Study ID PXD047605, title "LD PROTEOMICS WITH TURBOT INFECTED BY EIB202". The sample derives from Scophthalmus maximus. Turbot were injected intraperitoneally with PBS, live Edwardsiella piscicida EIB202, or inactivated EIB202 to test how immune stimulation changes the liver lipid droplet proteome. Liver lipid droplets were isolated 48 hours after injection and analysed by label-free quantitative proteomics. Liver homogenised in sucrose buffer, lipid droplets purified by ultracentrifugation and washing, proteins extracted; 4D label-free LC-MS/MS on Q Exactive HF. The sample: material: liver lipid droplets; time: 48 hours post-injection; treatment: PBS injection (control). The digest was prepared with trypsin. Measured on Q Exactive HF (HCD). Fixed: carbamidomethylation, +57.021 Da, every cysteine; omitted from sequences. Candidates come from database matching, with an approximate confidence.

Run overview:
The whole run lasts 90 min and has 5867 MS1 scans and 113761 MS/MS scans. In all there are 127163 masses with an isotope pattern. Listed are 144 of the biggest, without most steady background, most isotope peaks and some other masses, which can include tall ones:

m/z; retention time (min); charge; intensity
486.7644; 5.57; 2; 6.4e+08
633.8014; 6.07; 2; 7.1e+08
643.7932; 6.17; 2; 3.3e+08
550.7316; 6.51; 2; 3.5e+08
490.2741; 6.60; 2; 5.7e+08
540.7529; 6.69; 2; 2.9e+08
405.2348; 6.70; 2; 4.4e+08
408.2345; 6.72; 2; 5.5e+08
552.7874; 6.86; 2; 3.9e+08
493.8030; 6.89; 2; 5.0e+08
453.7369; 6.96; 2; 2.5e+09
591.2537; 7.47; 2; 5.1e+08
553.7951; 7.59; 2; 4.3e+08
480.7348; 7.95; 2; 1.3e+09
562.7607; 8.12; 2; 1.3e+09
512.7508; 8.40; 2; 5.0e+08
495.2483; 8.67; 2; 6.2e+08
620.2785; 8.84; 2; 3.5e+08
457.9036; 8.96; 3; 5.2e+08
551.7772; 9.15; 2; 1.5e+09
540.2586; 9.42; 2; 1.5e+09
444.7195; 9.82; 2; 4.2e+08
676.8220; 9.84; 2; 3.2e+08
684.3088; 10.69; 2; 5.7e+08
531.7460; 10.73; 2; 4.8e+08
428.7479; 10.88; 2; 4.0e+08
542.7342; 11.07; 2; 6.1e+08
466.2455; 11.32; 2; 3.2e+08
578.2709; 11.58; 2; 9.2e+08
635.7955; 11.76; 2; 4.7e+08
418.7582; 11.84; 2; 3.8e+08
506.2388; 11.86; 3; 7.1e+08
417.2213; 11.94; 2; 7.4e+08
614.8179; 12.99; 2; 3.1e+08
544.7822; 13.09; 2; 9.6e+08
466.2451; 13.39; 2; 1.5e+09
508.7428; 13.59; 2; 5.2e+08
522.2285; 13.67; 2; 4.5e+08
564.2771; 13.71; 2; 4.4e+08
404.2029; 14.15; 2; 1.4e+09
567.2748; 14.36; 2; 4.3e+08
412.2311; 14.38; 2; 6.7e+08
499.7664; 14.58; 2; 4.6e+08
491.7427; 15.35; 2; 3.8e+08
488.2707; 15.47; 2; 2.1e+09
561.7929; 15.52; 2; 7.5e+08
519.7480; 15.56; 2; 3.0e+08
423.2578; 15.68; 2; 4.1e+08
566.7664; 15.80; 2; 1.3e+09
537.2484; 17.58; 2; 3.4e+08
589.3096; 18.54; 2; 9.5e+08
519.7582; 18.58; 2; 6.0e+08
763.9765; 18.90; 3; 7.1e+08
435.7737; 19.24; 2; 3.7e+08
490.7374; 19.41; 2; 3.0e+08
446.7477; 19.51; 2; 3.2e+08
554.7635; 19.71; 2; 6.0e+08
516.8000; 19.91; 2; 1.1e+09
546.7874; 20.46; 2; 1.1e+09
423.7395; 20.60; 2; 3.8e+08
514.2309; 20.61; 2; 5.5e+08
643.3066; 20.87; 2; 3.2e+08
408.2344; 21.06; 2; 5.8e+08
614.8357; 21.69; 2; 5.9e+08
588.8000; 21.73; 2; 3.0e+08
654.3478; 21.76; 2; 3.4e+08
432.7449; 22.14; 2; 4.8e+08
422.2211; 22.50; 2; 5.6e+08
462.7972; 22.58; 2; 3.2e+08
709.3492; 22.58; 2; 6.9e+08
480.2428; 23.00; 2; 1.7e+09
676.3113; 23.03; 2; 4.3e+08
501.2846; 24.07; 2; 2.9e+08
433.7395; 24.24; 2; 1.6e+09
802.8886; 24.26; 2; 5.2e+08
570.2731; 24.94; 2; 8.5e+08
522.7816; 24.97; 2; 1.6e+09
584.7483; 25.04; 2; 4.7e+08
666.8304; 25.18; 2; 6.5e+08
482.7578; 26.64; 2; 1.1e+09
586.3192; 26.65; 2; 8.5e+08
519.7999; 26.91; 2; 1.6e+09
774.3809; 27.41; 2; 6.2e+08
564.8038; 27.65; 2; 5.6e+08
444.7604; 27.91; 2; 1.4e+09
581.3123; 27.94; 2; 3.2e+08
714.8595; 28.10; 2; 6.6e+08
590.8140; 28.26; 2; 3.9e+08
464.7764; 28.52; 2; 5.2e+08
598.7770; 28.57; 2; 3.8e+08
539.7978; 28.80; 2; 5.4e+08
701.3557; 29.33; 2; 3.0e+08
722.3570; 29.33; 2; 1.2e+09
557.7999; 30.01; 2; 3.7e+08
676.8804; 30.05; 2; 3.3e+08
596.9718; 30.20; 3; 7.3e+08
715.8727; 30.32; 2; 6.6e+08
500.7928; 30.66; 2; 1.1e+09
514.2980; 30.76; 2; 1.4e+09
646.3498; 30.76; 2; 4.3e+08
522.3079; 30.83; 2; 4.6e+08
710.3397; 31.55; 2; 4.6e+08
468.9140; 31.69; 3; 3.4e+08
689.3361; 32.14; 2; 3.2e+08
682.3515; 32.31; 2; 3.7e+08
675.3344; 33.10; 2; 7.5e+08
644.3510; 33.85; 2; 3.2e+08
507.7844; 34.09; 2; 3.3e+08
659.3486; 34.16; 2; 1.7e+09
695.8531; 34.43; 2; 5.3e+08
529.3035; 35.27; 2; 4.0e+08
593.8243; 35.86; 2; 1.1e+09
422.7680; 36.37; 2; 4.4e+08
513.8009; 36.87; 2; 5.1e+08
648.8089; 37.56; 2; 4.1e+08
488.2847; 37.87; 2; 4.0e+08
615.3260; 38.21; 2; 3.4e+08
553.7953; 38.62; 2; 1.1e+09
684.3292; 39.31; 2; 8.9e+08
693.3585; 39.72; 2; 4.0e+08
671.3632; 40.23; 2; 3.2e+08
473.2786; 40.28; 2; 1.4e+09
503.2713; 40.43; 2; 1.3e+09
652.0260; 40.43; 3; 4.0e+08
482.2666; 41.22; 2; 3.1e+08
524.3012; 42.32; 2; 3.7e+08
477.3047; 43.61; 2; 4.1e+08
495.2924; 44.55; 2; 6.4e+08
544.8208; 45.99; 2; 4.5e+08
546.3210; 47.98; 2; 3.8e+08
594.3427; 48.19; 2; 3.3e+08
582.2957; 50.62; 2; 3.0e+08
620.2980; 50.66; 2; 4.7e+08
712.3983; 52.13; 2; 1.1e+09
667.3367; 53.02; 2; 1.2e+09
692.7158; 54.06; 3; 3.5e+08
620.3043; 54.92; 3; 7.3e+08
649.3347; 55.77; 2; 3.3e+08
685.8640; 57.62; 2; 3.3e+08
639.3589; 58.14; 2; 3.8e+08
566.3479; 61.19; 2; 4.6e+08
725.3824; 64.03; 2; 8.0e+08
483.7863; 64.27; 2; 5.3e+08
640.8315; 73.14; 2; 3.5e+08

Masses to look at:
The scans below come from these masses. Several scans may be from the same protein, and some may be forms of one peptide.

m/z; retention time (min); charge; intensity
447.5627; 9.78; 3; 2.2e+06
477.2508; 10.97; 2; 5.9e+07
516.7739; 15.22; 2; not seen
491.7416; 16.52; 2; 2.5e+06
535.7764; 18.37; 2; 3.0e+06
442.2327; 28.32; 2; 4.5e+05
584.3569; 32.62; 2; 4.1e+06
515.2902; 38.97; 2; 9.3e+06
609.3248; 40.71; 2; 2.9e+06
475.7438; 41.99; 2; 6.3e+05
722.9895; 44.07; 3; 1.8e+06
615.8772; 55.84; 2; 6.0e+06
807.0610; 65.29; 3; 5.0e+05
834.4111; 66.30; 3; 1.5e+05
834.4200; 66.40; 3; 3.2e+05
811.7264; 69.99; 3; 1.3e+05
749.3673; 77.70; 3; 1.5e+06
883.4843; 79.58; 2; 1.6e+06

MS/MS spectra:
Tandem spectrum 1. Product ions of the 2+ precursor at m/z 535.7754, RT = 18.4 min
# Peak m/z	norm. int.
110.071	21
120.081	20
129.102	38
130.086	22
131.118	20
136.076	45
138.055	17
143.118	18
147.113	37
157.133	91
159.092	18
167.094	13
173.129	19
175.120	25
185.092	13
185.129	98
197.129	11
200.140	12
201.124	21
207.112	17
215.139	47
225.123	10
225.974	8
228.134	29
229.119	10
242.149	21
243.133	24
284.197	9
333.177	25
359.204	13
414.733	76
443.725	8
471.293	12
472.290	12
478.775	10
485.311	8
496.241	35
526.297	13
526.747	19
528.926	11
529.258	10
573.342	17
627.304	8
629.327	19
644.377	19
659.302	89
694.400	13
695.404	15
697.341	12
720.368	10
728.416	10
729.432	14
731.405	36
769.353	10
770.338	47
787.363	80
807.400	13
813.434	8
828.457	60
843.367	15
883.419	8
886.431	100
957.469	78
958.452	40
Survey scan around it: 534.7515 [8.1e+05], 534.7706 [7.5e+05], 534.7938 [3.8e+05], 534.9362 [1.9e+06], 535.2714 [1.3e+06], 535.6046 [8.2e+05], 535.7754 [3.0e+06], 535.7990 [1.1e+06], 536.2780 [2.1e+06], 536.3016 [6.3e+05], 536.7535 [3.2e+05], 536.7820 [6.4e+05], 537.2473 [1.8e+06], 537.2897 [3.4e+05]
Putative peptide: LAVQYYGEK
Chance of being right: 90%
From: protein-arginine deiminase (padi2, A0A8D3A3W2)
Peak identities:
y7 886.431
b2 185.129
a2 157.133
y5 659.302
y6 787.363
y8 957.469
y6-NH3 770.338
Imm-Y 136.076
y1-H2O 129.102
y1 147.113
y4 496.241
VQ internal 228.134
y3 333.177
y1-NH3 130.086
VQ-CO internal 200.140
y6-H2O 769.353
b6-H2O 720.368
b3 284.197

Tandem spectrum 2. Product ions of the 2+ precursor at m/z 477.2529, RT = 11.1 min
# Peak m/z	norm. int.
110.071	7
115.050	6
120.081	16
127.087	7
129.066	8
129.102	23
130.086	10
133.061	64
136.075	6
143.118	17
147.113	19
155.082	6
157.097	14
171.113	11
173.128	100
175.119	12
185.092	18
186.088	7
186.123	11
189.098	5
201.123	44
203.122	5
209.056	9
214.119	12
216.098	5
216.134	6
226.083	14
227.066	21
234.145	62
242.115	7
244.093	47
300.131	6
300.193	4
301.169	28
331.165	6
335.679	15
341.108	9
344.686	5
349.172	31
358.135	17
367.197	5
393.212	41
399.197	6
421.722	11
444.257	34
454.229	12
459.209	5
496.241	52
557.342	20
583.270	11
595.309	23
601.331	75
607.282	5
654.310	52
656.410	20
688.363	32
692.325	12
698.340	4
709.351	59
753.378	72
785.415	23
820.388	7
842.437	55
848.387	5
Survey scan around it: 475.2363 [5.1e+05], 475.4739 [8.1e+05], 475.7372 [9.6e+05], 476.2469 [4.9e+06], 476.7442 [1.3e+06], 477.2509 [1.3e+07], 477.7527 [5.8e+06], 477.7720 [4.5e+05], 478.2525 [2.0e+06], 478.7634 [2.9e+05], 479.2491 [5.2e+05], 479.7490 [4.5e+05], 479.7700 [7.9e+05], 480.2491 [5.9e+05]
Putative peptide: SLVAESGYK
Chance of being right: 95%
From: protein-arginine deiminase (padi2, A0A8D3A3W2)
Peak identities:
a2 173.128
y7 753.378
y6 654.310
b2 201.123
y1-H2O 129.102
y1 147.113
y4 454.229
y5 583.270
y1-NH3 130.086
Imm-Y 136.075
y3 367.197
b3 300.193

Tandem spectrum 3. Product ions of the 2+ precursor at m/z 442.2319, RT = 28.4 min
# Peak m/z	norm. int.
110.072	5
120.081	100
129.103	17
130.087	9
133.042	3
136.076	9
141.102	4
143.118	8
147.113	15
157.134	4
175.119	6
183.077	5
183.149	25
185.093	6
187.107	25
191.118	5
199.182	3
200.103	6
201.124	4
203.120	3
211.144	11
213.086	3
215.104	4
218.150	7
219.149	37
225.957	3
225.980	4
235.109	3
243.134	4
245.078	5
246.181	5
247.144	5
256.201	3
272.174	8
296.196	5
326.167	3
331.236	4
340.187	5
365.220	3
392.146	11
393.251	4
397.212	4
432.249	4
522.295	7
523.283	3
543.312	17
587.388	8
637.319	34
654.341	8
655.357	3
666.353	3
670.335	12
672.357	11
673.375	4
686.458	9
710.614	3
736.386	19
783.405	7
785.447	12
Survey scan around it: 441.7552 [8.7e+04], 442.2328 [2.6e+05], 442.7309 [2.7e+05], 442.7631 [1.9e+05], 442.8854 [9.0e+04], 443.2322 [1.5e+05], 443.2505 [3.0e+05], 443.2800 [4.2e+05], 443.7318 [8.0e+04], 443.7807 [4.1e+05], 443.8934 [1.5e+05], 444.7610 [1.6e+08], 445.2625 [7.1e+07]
Putative peptide: FVDEFVK
Chance of being right: 99%
From: Serpin H1 (F2P81_009193, A0A6A4T127)
Peak identities:
Imm-F 120.081
a2 219.149
y5 637.319
VD-CO internal 187.107
y6 736.386
y1-H2O 129.103
y1 147.113
DEF internal 392.146
y1-NH3 130.087
y4 522.295
DE internal 245.078
y2 246.181
b2 247.144
VD internal 215.104
y3 393.251

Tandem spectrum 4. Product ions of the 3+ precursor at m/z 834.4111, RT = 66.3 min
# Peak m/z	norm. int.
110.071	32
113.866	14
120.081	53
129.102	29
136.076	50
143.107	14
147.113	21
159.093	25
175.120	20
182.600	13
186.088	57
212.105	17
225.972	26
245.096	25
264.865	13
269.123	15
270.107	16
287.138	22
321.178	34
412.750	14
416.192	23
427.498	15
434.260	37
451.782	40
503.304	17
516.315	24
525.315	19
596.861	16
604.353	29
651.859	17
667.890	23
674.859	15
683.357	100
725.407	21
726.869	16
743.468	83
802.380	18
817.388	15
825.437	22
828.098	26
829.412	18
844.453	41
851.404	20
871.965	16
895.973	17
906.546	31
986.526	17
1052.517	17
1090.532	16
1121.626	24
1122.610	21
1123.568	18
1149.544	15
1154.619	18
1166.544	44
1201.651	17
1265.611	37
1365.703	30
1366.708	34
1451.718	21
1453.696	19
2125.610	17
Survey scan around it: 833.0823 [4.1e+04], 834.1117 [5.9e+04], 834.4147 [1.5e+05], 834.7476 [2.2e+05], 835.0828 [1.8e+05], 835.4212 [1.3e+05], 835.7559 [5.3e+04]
Putative peptide: NATPGNFVFTSPM[+15.9949]TNYPLVLSSK
Chance of being right: 90%
From: protein-arginine deiminase (padi2, A0A8D3A3W2)
Peak identities:
y12++ 683.357
y7 743.468
b2 186.088
Imm-F 120.081
Imm-Y 136.076
y4 434.260
y3 321.178
y12 M+1 1366.708
y8 906.546
y12 1365.703
y1-H2O 129.102
y10 1121.626
PGNF internal 416.192
b3 287.138
y1 147.113
y13++ 726.869
b3-NH3 270.107
b3-H2O 269.123

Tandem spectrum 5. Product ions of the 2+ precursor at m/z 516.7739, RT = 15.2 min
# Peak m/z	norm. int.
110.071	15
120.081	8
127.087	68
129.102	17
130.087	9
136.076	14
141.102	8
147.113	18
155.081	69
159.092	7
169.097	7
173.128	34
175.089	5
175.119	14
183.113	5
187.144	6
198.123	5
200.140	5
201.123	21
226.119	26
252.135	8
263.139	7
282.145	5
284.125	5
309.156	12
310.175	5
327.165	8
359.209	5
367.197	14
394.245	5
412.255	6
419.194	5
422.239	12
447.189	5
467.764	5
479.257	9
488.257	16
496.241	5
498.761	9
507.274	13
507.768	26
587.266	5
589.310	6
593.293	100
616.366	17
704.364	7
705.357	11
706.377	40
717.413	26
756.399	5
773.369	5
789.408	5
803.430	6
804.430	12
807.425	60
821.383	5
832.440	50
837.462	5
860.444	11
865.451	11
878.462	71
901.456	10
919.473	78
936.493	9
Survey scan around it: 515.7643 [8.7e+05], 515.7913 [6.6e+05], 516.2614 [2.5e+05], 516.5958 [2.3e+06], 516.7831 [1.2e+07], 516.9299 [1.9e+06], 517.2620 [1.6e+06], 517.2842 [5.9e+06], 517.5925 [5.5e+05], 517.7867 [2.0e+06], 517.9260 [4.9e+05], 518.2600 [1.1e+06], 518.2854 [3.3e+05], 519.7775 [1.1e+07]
Putative peptide: GPATLPEGYK
Chance of being right: 99%
From: protein-arginine deiminase (padi2, A0A8D3A3W2)
Peak identities:
y5 593.293
y8 878.462
b2 155.081
a2 127.087
y7 807.425
y6 706.377
b3 226.119
precursor-H2O++ 507.768
y1 147.113
y1-H2O 129.102
y9++ 488.257
y3 367.197
Imm-Y 136.076
b5-H2O 422.239
b4-H2O 309.156
y8-H2O 860.444
b8-H2O 705.357
y9-H2O++ 479.257
y1-NH3 130.087
b4 327.165
PA-CO internal 141.102
PA internal 169.097
y2 310.175
y4 496.241
PEGY internal 447.189
a3 198.123
PEG internal 284.125
y7-H2O 789.408

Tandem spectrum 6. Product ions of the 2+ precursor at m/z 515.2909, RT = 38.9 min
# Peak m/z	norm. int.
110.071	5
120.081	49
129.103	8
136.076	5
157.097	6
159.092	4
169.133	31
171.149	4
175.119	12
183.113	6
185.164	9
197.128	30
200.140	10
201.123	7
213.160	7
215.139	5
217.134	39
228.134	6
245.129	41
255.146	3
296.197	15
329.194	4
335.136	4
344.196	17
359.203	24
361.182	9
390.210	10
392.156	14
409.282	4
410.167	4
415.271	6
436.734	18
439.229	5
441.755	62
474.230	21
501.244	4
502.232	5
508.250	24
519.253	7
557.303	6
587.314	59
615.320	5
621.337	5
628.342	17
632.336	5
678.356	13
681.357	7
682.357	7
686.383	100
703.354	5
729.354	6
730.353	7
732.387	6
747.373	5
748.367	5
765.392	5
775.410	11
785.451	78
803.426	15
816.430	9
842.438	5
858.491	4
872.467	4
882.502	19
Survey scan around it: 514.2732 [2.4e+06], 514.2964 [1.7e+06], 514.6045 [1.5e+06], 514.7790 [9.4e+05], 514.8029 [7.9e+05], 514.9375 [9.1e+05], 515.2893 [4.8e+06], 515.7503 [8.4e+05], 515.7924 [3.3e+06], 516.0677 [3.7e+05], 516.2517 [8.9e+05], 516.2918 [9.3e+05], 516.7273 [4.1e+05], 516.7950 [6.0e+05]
Putative peptide: FPVVLDSPR
Chance of being right: 99%
From: protein-arginine deiminase (padi2, A0A8D3A3W2)
Peak identities:
y6 686.383
y7 785.451
y8++ 441.755
y5 587.314
Imm-F 120.081
b2 245.129
a2 217.134
PV-CO internal 169.133
PV internal 197.128
y3 359.203
y4 474.230
y8 882.502
b3 344.196
PVV internal 296.197
y1 175.119
VL-CO internal 185.164
VL internal 213.160
PVVL internal 409.282
y2-NH3 255.146
Probably mixed in: GVPFADIPGR/2 at m/z 514.78, with b2 157.097, y3 329.194, y5 557.303, y6 628.342, y7 775.410, y8 872.467

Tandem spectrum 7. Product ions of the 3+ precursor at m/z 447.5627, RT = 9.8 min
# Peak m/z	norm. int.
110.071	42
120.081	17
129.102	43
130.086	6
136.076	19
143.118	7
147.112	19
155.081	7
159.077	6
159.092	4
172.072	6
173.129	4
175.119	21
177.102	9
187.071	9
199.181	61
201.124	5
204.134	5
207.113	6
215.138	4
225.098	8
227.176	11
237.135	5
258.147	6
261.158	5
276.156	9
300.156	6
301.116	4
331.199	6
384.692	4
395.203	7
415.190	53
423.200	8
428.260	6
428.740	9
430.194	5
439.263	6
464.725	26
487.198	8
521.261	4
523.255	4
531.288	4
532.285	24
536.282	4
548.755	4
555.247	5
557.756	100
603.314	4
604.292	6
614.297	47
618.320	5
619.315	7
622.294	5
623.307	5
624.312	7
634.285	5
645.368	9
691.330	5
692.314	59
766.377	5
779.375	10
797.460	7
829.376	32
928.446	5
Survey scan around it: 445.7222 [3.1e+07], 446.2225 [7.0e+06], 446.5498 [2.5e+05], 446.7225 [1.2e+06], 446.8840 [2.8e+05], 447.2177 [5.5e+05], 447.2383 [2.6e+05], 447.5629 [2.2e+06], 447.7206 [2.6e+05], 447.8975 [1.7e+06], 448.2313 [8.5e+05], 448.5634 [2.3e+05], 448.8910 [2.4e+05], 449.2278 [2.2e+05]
Putative peptide: LLGEVHCGSNVR
Chance of being right: 99%
From: protein-arginine deiminase (padi2, A0A8D3A3W2)
Peak identities:
y10++ 557.756
a2 199.181
y6 692.314
y7++ 415.190
y11++ 614.297
Imm-H 110.071
y7 829.376
y8++ 464.725
y5 532.285
y1 175.119
b2 227.176
GE internal 187.071
GEVH internal 423.200
GE-CO internal 159.077
LGE internal 300.156
VH internal 237.135
y8 928.446
y10-H2O++ 548.755

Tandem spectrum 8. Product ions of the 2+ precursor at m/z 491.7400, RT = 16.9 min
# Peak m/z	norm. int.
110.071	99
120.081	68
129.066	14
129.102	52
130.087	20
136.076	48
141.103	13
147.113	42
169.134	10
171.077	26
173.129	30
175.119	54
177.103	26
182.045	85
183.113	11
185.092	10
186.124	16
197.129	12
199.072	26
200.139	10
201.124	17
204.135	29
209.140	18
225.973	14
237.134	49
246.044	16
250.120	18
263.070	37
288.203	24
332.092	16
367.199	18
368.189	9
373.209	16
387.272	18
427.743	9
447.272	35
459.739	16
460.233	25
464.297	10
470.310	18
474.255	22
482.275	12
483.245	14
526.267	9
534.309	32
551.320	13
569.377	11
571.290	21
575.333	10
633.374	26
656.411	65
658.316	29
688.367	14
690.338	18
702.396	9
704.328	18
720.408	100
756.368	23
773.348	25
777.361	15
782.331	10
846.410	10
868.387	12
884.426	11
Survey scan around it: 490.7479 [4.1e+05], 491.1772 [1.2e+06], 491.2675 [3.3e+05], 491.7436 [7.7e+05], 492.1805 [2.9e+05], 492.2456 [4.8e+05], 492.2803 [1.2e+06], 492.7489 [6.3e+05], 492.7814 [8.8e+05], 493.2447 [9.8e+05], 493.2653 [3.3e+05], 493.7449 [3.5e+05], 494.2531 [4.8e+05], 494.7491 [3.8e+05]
Putative peptide: DM[+15.9949]SVM[+15.9949]VLR
Chance of being right: 99%
From: protein-arginine deiminase (padi2, A0A8D3A3W2)
Peak identities:
y6 720.408
y6-CH4SO 656.411
y1 175.119
b2 263.070
y4 534.309
b2-CH4SO 199.072
y5 633.374
y2 288.203
y4-CH4SO 470.310
y3 387.272
b3-H2O 332.092
precursor-CH4SO++ 459.739
y5-CH4SO 569.377
y6-H2O 702.396

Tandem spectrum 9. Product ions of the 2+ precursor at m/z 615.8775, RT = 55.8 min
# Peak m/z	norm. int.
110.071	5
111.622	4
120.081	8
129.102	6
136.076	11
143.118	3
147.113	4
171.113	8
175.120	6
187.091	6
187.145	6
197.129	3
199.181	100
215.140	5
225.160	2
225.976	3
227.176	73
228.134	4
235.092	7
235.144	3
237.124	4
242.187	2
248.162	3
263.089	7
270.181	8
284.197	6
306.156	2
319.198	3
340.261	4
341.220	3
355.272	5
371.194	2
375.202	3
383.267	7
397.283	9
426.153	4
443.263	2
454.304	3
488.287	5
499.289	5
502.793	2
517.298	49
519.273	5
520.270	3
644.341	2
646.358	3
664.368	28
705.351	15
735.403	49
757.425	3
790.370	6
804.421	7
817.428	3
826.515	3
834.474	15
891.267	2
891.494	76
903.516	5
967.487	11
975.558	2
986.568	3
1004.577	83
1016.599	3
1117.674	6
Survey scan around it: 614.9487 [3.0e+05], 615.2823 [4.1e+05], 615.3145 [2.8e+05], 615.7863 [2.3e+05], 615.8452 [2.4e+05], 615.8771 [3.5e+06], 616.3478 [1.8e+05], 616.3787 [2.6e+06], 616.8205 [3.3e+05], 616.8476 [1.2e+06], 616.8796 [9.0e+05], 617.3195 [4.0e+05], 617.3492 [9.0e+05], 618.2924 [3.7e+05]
Putative peptide: IIIGVAFPTATK
Chance of being right: 99%
From: protein-arginine deiminase (padi2, A0A8D3A3W2)
Peak identities:
a2 199.181
y10 1004.577
y9 891.494
b2 227.176
y7 735.403
y5 517.298
y6 664.368
y8 834.474
b4 397.283
Imm-F 120.081
IG internal 171.113
IGV internal 270.181
IIGV internal 383.267
IIG internal 284.197
y1-H2O 129.102
y5-H2O 499.289
y1 147.113
b3 340.261
GVA internal 228.134
IGVA internal 341.220
y3 319.198
y2 248.162
y6-H2O 646.358
IG-CO internal 143.118
y10-H2O 986.568
GVAF internal 375.202
PTAT internal 371.194
y10++ 502.793

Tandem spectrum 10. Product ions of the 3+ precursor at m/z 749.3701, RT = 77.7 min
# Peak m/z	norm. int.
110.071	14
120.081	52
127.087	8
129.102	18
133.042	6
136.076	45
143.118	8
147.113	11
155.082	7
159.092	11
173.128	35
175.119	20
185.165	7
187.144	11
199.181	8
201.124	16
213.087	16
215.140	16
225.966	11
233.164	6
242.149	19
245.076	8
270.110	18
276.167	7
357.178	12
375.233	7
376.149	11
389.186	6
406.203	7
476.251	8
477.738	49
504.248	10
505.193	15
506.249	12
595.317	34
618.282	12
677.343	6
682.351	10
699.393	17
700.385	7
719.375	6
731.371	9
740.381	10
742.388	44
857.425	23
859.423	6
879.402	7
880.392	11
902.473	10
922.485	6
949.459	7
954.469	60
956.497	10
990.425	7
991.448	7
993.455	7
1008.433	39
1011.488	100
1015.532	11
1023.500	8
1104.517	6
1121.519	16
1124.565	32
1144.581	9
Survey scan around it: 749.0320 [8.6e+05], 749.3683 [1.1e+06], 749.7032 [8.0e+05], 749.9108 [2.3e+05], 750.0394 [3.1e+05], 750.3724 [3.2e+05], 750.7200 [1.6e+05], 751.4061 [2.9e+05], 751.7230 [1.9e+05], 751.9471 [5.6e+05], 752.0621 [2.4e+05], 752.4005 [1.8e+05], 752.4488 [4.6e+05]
Putative peptide: LQDFPYDELLGPDFGYVTR at M+1
Chance of being right: 99%
From: protein-arginine deiminase (padi2, A0A8D3A3W2)
Peak identities:
y9 1011.488
y8 954.469
Imm-F 120.081
y8++ 477.738
Imm-Y 136.076
y6 742.388
b8 1008.433
VT-CO internal 173.128
y5 595.317
y10 1124.565
y7 857.425
y1 175.119
b2 242.149
GPD internal 270.110
PD internal 213.087
VT internal 201.124
b9 1121.519
PYDE internal 505.193
y9++ 506.249
b3 357.178
PYDEL internal 618.282
PYD internal 376.149
b4 504.248
DE internal 245.076
GP-CO internal 127.087
a4 476.251
b8-H2O 990.425
GP internal 155.082
y17-H2O++ 993.455
y3 375.233
y2 276.167
b7 879.402

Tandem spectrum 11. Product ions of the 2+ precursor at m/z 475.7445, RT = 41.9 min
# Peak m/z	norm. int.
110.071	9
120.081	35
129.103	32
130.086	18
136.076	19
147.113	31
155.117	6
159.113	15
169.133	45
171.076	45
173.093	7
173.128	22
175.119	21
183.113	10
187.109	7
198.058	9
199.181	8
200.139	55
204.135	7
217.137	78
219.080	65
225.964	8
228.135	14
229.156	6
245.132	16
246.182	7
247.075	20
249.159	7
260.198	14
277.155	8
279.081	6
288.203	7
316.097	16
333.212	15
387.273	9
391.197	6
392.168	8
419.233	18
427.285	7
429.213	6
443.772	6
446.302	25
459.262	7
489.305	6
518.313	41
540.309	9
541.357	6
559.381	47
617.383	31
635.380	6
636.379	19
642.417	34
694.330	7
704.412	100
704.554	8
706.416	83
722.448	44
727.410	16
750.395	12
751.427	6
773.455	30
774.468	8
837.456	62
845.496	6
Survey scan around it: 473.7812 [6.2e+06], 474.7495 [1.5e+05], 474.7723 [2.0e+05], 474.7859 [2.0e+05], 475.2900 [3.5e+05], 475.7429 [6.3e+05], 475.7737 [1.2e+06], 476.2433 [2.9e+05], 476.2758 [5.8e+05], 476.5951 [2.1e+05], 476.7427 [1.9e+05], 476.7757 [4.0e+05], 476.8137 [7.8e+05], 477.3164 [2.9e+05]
Against scan 8, the neutral mass is about 31.99 Da lighter. The peaks in common include scan 8's y1, y2 and y3.
Putative peptide: DMSVMVLR
Chance of being right: 99%
From: protein-arginine deiminase (padi2, A0A8D3A3W2)
Peak identities:
y6 704.412
a2 219.080
y4 518.313
y5 617.383
y1 175.119
b2 247.075
b3-H2O 316.097
y3 387.273
y2 288.203
Probably mixed in: NLYIISVK/2 at m/z 475.29, with y1 147.113, b2 228.135, y2 246.182, y3 333.212, b3 391.197, y4 446.302, y5 559.381, y6 722.448

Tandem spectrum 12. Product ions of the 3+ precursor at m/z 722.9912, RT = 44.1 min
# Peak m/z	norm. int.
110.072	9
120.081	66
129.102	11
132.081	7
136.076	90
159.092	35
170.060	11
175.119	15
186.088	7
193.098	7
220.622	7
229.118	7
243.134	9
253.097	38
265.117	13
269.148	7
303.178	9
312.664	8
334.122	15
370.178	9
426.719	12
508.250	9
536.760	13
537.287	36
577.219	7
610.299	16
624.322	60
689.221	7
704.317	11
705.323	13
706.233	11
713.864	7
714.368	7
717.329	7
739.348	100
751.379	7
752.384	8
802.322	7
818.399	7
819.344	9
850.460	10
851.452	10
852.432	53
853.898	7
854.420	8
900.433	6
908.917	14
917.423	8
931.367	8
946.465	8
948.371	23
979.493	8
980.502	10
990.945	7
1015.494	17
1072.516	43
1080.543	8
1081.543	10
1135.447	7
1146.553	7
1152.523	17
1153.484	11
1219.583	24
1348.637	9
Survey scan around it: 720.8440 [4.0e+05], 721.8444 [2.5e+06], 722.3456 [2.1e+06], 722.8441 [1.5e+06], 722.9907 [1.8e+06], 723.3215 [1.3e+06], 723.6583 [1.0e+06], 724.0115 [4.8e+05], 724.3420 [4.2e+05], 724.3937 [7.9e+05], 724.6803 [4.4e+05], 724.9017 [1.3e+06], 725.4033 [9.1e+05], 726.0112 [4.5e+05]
Putative peptide: WM[+15.9949]QDELEFGYIDSPHQR
Chance of being right: 99%
From: protein-arginine deiminase (padi2, A0A8D3A3W2)
Peak identities:
y6 739.348
Imm-Y 136.076
Imm-F 120.081
y5 624.322
y7 852.432
y9 1072.516
y4 537.287
Imm-W 159.092
y10 1219.583
b7 948.371
y8 1015.494
y10++ 610.299
y1 175.119
b2 334.122
y15-NH3++ 908.917
y9++ 536.760
y7++ 426.719
EL internal 243.134
y11 1348.637
y8++ 508.250
Imm-H 110.072
y2 303.178
b6 819.344
y6++ 370.178
y5++ 312.664
y15++ 917.423
y16++ 990.945
b5-NH3 689.221
ID internal 229.118
y4++ 269.148
y3++ 220.622
b9-NH3 1135.447

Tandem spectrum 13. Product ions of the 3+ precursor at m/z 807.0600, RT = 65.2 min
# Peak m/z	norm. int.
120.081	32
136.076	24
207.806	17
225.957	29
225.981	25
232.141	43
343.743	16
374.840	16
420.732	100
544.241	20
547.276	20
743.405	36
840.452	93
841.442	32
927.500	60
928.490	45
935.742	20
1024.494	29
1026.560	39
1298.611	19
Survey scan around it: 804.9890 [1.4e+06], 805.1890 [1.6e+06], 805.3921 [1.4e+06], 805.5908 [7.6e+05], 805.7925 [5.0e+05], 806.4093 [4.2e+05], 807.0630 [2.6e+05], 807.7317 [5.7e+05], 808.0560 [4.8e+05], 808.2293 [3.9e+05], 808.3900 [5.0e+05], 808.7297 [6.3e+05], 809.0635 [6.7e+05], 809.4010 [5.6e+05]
Putative peptide: EDVSSLDSFGNLEVSPPVTVN[+0.9840]GR
Chance of being right: 90%
From: protein-arginine deiminase (padi2, A0A8D3A3W2)
Peak identities:
y8++ 420.732
y8 840.452
y9 927.500
y2 232.141
y10 1026.560
y7 743.405
Imm-F 120.081

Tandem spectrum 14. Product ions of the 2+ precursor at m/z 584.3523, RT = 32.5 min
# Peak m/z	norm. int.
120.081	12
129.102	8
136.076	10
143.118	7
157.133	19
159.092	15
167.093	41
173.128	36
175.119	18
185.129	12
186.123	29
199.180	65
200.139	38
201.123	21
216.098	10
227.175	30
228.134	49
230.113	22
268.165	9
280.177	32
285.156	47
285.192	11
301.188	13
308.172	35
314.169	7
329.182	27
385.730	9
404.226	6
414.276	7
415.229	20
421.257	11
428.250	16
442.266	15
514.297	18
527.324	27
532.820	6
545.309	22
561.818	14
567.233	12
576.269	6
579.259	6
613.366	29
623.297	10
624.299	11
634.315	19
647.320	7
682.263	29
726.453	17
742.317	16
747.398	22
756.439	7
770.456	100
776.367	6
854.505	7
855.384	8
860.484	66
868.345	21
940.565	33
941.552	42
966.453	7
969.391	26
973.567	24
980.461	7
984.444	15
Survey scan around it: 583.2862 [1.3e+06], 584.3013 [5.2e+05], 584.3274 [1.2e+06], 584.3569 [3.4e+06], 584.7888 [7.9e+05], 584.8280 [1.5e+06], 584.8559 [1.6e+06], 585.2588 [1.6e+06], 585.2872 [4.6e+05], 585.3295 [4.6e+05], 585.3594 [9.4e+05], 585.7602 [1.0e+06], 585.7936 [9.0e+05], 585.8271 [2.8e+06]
Putative peptide: NLGIPKPFGPK
Chance of being right: 90%
From: protein-arginine deiminase (padi2, A0A8D3A3W2)
Peak identities:
y7 770.456
b2 228.134
b3 285.156
a2 200.139
y9 940.565
y10++ 527.324
y5 545.309
y3 301.188
Imm-F 120.081
GIP internal 268.165
y7++ 385.730
y1-H2O 129.102

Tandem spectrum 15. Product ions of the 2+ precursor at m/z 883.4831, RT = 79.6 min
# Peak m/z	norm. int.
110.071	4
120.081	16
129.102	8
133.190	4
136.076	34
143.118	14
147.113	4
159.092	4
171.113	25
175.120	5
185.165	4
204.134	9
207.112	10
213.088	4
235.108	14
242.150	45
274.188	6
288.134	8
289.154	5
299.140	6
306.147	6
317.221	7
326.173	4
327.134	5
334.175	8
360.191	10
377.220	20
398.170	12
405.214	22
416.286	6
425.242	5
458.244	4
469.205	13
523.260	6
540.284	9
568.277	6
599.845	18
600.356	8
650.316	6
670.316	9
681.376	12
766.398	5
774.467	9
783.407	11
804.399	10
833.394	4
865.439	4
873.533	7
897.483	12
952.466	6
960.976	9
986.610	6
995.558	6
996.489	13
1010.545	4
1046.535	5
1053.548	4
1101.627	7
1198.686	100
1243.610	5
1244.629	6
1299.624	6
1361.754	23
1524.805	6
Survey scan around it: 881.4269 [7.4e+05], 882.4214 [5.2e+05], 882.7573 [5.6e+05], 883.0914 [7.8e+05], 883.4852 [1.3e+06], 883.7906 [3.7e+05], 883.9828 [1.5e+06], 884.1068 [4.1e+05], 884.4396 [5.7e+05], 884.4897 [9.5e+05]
Putative peptide: AVAYYPDLVNMIVLGK
Chance of being right: 99%
From: protein-arginine deiminase (padi2, A0A8D3A3W2)
Peak identities:
y11 1198.686
b3 242.150
Imm-Y 136.076
b2 171.113
y12 1361.754
b4 405.214
a4 377.220
y11++ 599.845
a2 143.118
AY internal 235.108
AYY internal 398.170
y12++ 681.376
AY-CO internal 207.112
a5 540.284
y2 204.134
y1-H2O 129.102
VAY internal 334.175
y10 1101.627
y3 317.221
y8 873.533
y13 1524.805
y9 986.610
YY-CO internal 299.140
b5 568.277
y4 416.286
PDLV internal 425.242
YY internal 327.134
LVNM internal 458.244
PD internal 213.088
PDL internal 326.173
y1 147.113

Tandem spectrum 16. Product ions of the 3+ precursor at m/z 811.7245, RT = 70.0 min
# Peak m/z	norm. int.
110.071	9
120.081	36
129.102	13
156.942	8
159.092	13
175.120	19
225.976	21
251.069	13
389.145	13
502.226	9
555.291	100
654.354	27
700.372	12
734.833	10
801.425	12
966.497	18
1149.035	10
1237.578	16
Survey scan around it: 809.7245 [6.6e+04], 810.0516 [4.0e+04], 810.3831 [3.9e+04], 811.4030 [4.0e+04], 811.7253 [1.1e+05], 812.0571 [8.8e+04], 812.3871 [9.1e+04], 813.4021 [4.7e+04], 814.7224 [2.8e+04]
Putative peptide: SDWLVVGHVDEFM[+15.9949]TFVPAPDR
Chance of being right: 90%
From: protein-arginine deiminase (padi2, A0A8D3A3W2)
Peak identities:
y5 555.291
Imm-F 120.081
y6 654.354
y1 175.120
b11 1237.578
Imm-W 159.092
b3 389.145
b6 700.372
y7 801.425
Imm-H 110.071
b4 502.226

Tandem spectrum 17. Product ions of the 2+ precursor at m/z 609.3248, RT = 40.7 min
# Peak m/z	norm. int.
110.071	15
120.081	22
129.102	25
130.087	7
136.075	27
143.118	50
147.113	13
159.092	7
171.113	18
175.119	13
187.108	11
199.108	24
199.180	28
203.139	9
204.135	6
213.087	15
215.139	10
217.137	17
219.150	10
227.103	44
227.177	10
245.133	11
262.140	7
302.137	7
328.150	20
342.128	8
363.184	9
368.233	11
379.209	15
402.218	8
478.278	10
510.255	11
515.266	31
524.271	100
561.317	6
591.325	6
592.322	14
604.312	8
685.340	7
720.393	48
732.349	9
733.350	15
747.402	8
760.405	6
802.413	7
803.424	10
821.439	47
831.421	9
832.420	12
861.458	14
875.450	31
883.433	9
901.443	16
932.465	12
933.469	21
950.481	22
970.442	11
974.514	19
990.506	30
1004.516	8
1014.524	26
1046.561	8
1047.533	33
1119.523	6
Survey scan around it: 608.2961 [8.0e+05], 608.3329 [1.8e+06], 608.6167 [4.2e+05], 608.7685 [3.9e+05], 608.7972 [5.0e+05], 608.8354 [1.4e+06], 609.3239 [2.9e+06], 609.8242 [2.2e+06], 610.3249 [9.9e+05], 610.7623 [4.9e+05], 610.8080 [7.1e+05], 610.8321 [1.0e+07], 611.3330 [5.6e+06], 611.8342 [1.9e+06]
Putative peptide: GIPETPIFTDK
Chance of being right: 99%
From: protein-arginine deiminase (padi2, A0A8D3A3W2)
Peak identities:
y9++ 524.271
a2 143.118
y6 720.393
y7 821.439
PE internal 227.103
y9 1047.533
y9-H2O++ 515.266
y1-H2O 129.102
TP internal 199.108
y8 950.481
Imm-F 120.081
PET internal 328.150
b2 171.113
y1 147.113
y8-H2O 932.465
y4 510.255
y7-H2O 803.424
y3 363.184
y7-H2O++ 402.218
y2 262.140
y1-NH3 130.087

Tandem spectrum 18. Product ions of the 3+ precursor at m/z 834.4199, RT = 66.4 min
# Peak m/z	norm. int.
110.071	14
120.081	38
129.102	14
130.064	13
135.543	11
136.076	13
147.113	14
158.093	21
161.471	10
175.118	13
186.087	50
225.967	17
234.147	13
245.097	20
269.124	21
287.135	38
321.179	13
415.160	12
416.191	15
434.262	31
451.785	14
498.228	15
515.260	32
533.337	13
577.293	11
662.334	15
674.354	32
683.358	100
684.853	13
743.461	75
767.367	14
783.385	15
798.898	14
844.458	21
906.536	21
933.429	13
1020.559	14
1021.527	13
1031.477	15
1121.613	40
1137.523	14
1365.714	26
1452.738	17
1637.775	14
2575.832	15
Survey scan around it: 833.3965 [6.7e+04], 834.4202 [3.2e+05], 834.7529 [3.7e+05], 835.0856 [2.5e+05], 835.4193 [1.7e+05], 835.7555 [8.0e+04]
The same precursor as scan 4 and at about the same time. The peaks in common include that scan's y1, y3, y4, y7, y8, y10, y12 and y12++.
Putative peptide: NATPGNFVFTSPM[+15.9949]TNYPLVLSSK
Chance of being right: 99%
From: protein-arginine deiminase (padi2, A0A8D3A3W2)
Peak identities:
y12++ 683.358
y7 743.461
b2 186.087
y10 1121.613
b3 287.135
Imm-F 120.081
y12-H2O++ 674.354
PGNFV internal 515.260
y4 434.262
y12 1365.714
y8 906.536
b3-H2O 269.124
a2 158.093
PM[+15.9949] internal 245.097
y13 1452.738
PGNFVF internal 662.334
PGNF internal 416.191
b8-H2O 783.385
b10-H2O 1031.477
y1-H2O 129.102
y9 1020.559
y1 147.113
y5 533.337
y3 321.179
Imm-Y 136.076
y2 234.147

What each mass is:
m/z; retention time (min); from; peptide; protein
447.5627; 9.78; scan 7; LLGEVHCGSNVR; padi2
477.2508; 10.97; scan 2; SLVAESGYK; padi2
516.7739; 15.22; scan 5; GPATLPEGYK; padi2
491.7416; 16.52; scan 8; DM[+15.9949]SVM[+15.9949]VLR; padi2
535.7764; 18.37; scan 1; LAVQYYGEK; padi2
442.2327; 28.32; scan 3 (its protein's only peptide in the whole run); FVDEFVK; Serpin H1 (A0A6A4T127) (rests on one peptide)
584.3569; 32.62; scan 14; NLGIPKPFGPK; padi2
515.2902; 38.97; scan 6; FPVVLDSPR; padi2
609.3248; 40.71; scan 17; GIPETPIFTDK; padi2
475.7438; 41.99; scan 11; DMSVMVLR; padi2
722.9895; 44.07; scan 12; WM[+15.9949]QDELEFGYIDSPHQR; padi2
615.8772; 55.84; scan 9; IIIGVAFPTATK; padi2
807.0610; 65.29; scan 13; EDVSSLDSFGNLEVSPPVTVN[+0.9840]GR; padi2
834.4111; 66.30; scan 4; NATPGNFVFTSPM[+15.9949]TNYPLVLSSK; padi2
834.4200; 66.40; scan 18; NATPGNFVFTSPM[+15.9949]TNYPLVLSSK; padi2
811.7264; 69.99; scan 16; SDWLVVGHVDEFM[+15.9949]TFVPAPDR; padi2
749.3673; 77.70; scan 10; LQDFPYDELLGPDFGYVTR at M+1; padi2
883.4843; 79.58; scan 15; AVAYYPDLVNMIVLGK; padi2

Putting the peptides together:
- Scans 1, 2, 4, 5, 6, 7, 8, 9, 10, 11, 12, 13, 14, 15, 16, 17 and 18: 15 peptides of protein-arginine deiminase (padi2, A0A8D3A3W2). These scans cover residues 110-118, 196-203, 206-215, 240-262, 308-318, 355-363, 377-402, 406-424, 429-451, 458-469, 494-514, 614-640 and 674-685 of its 698 residues.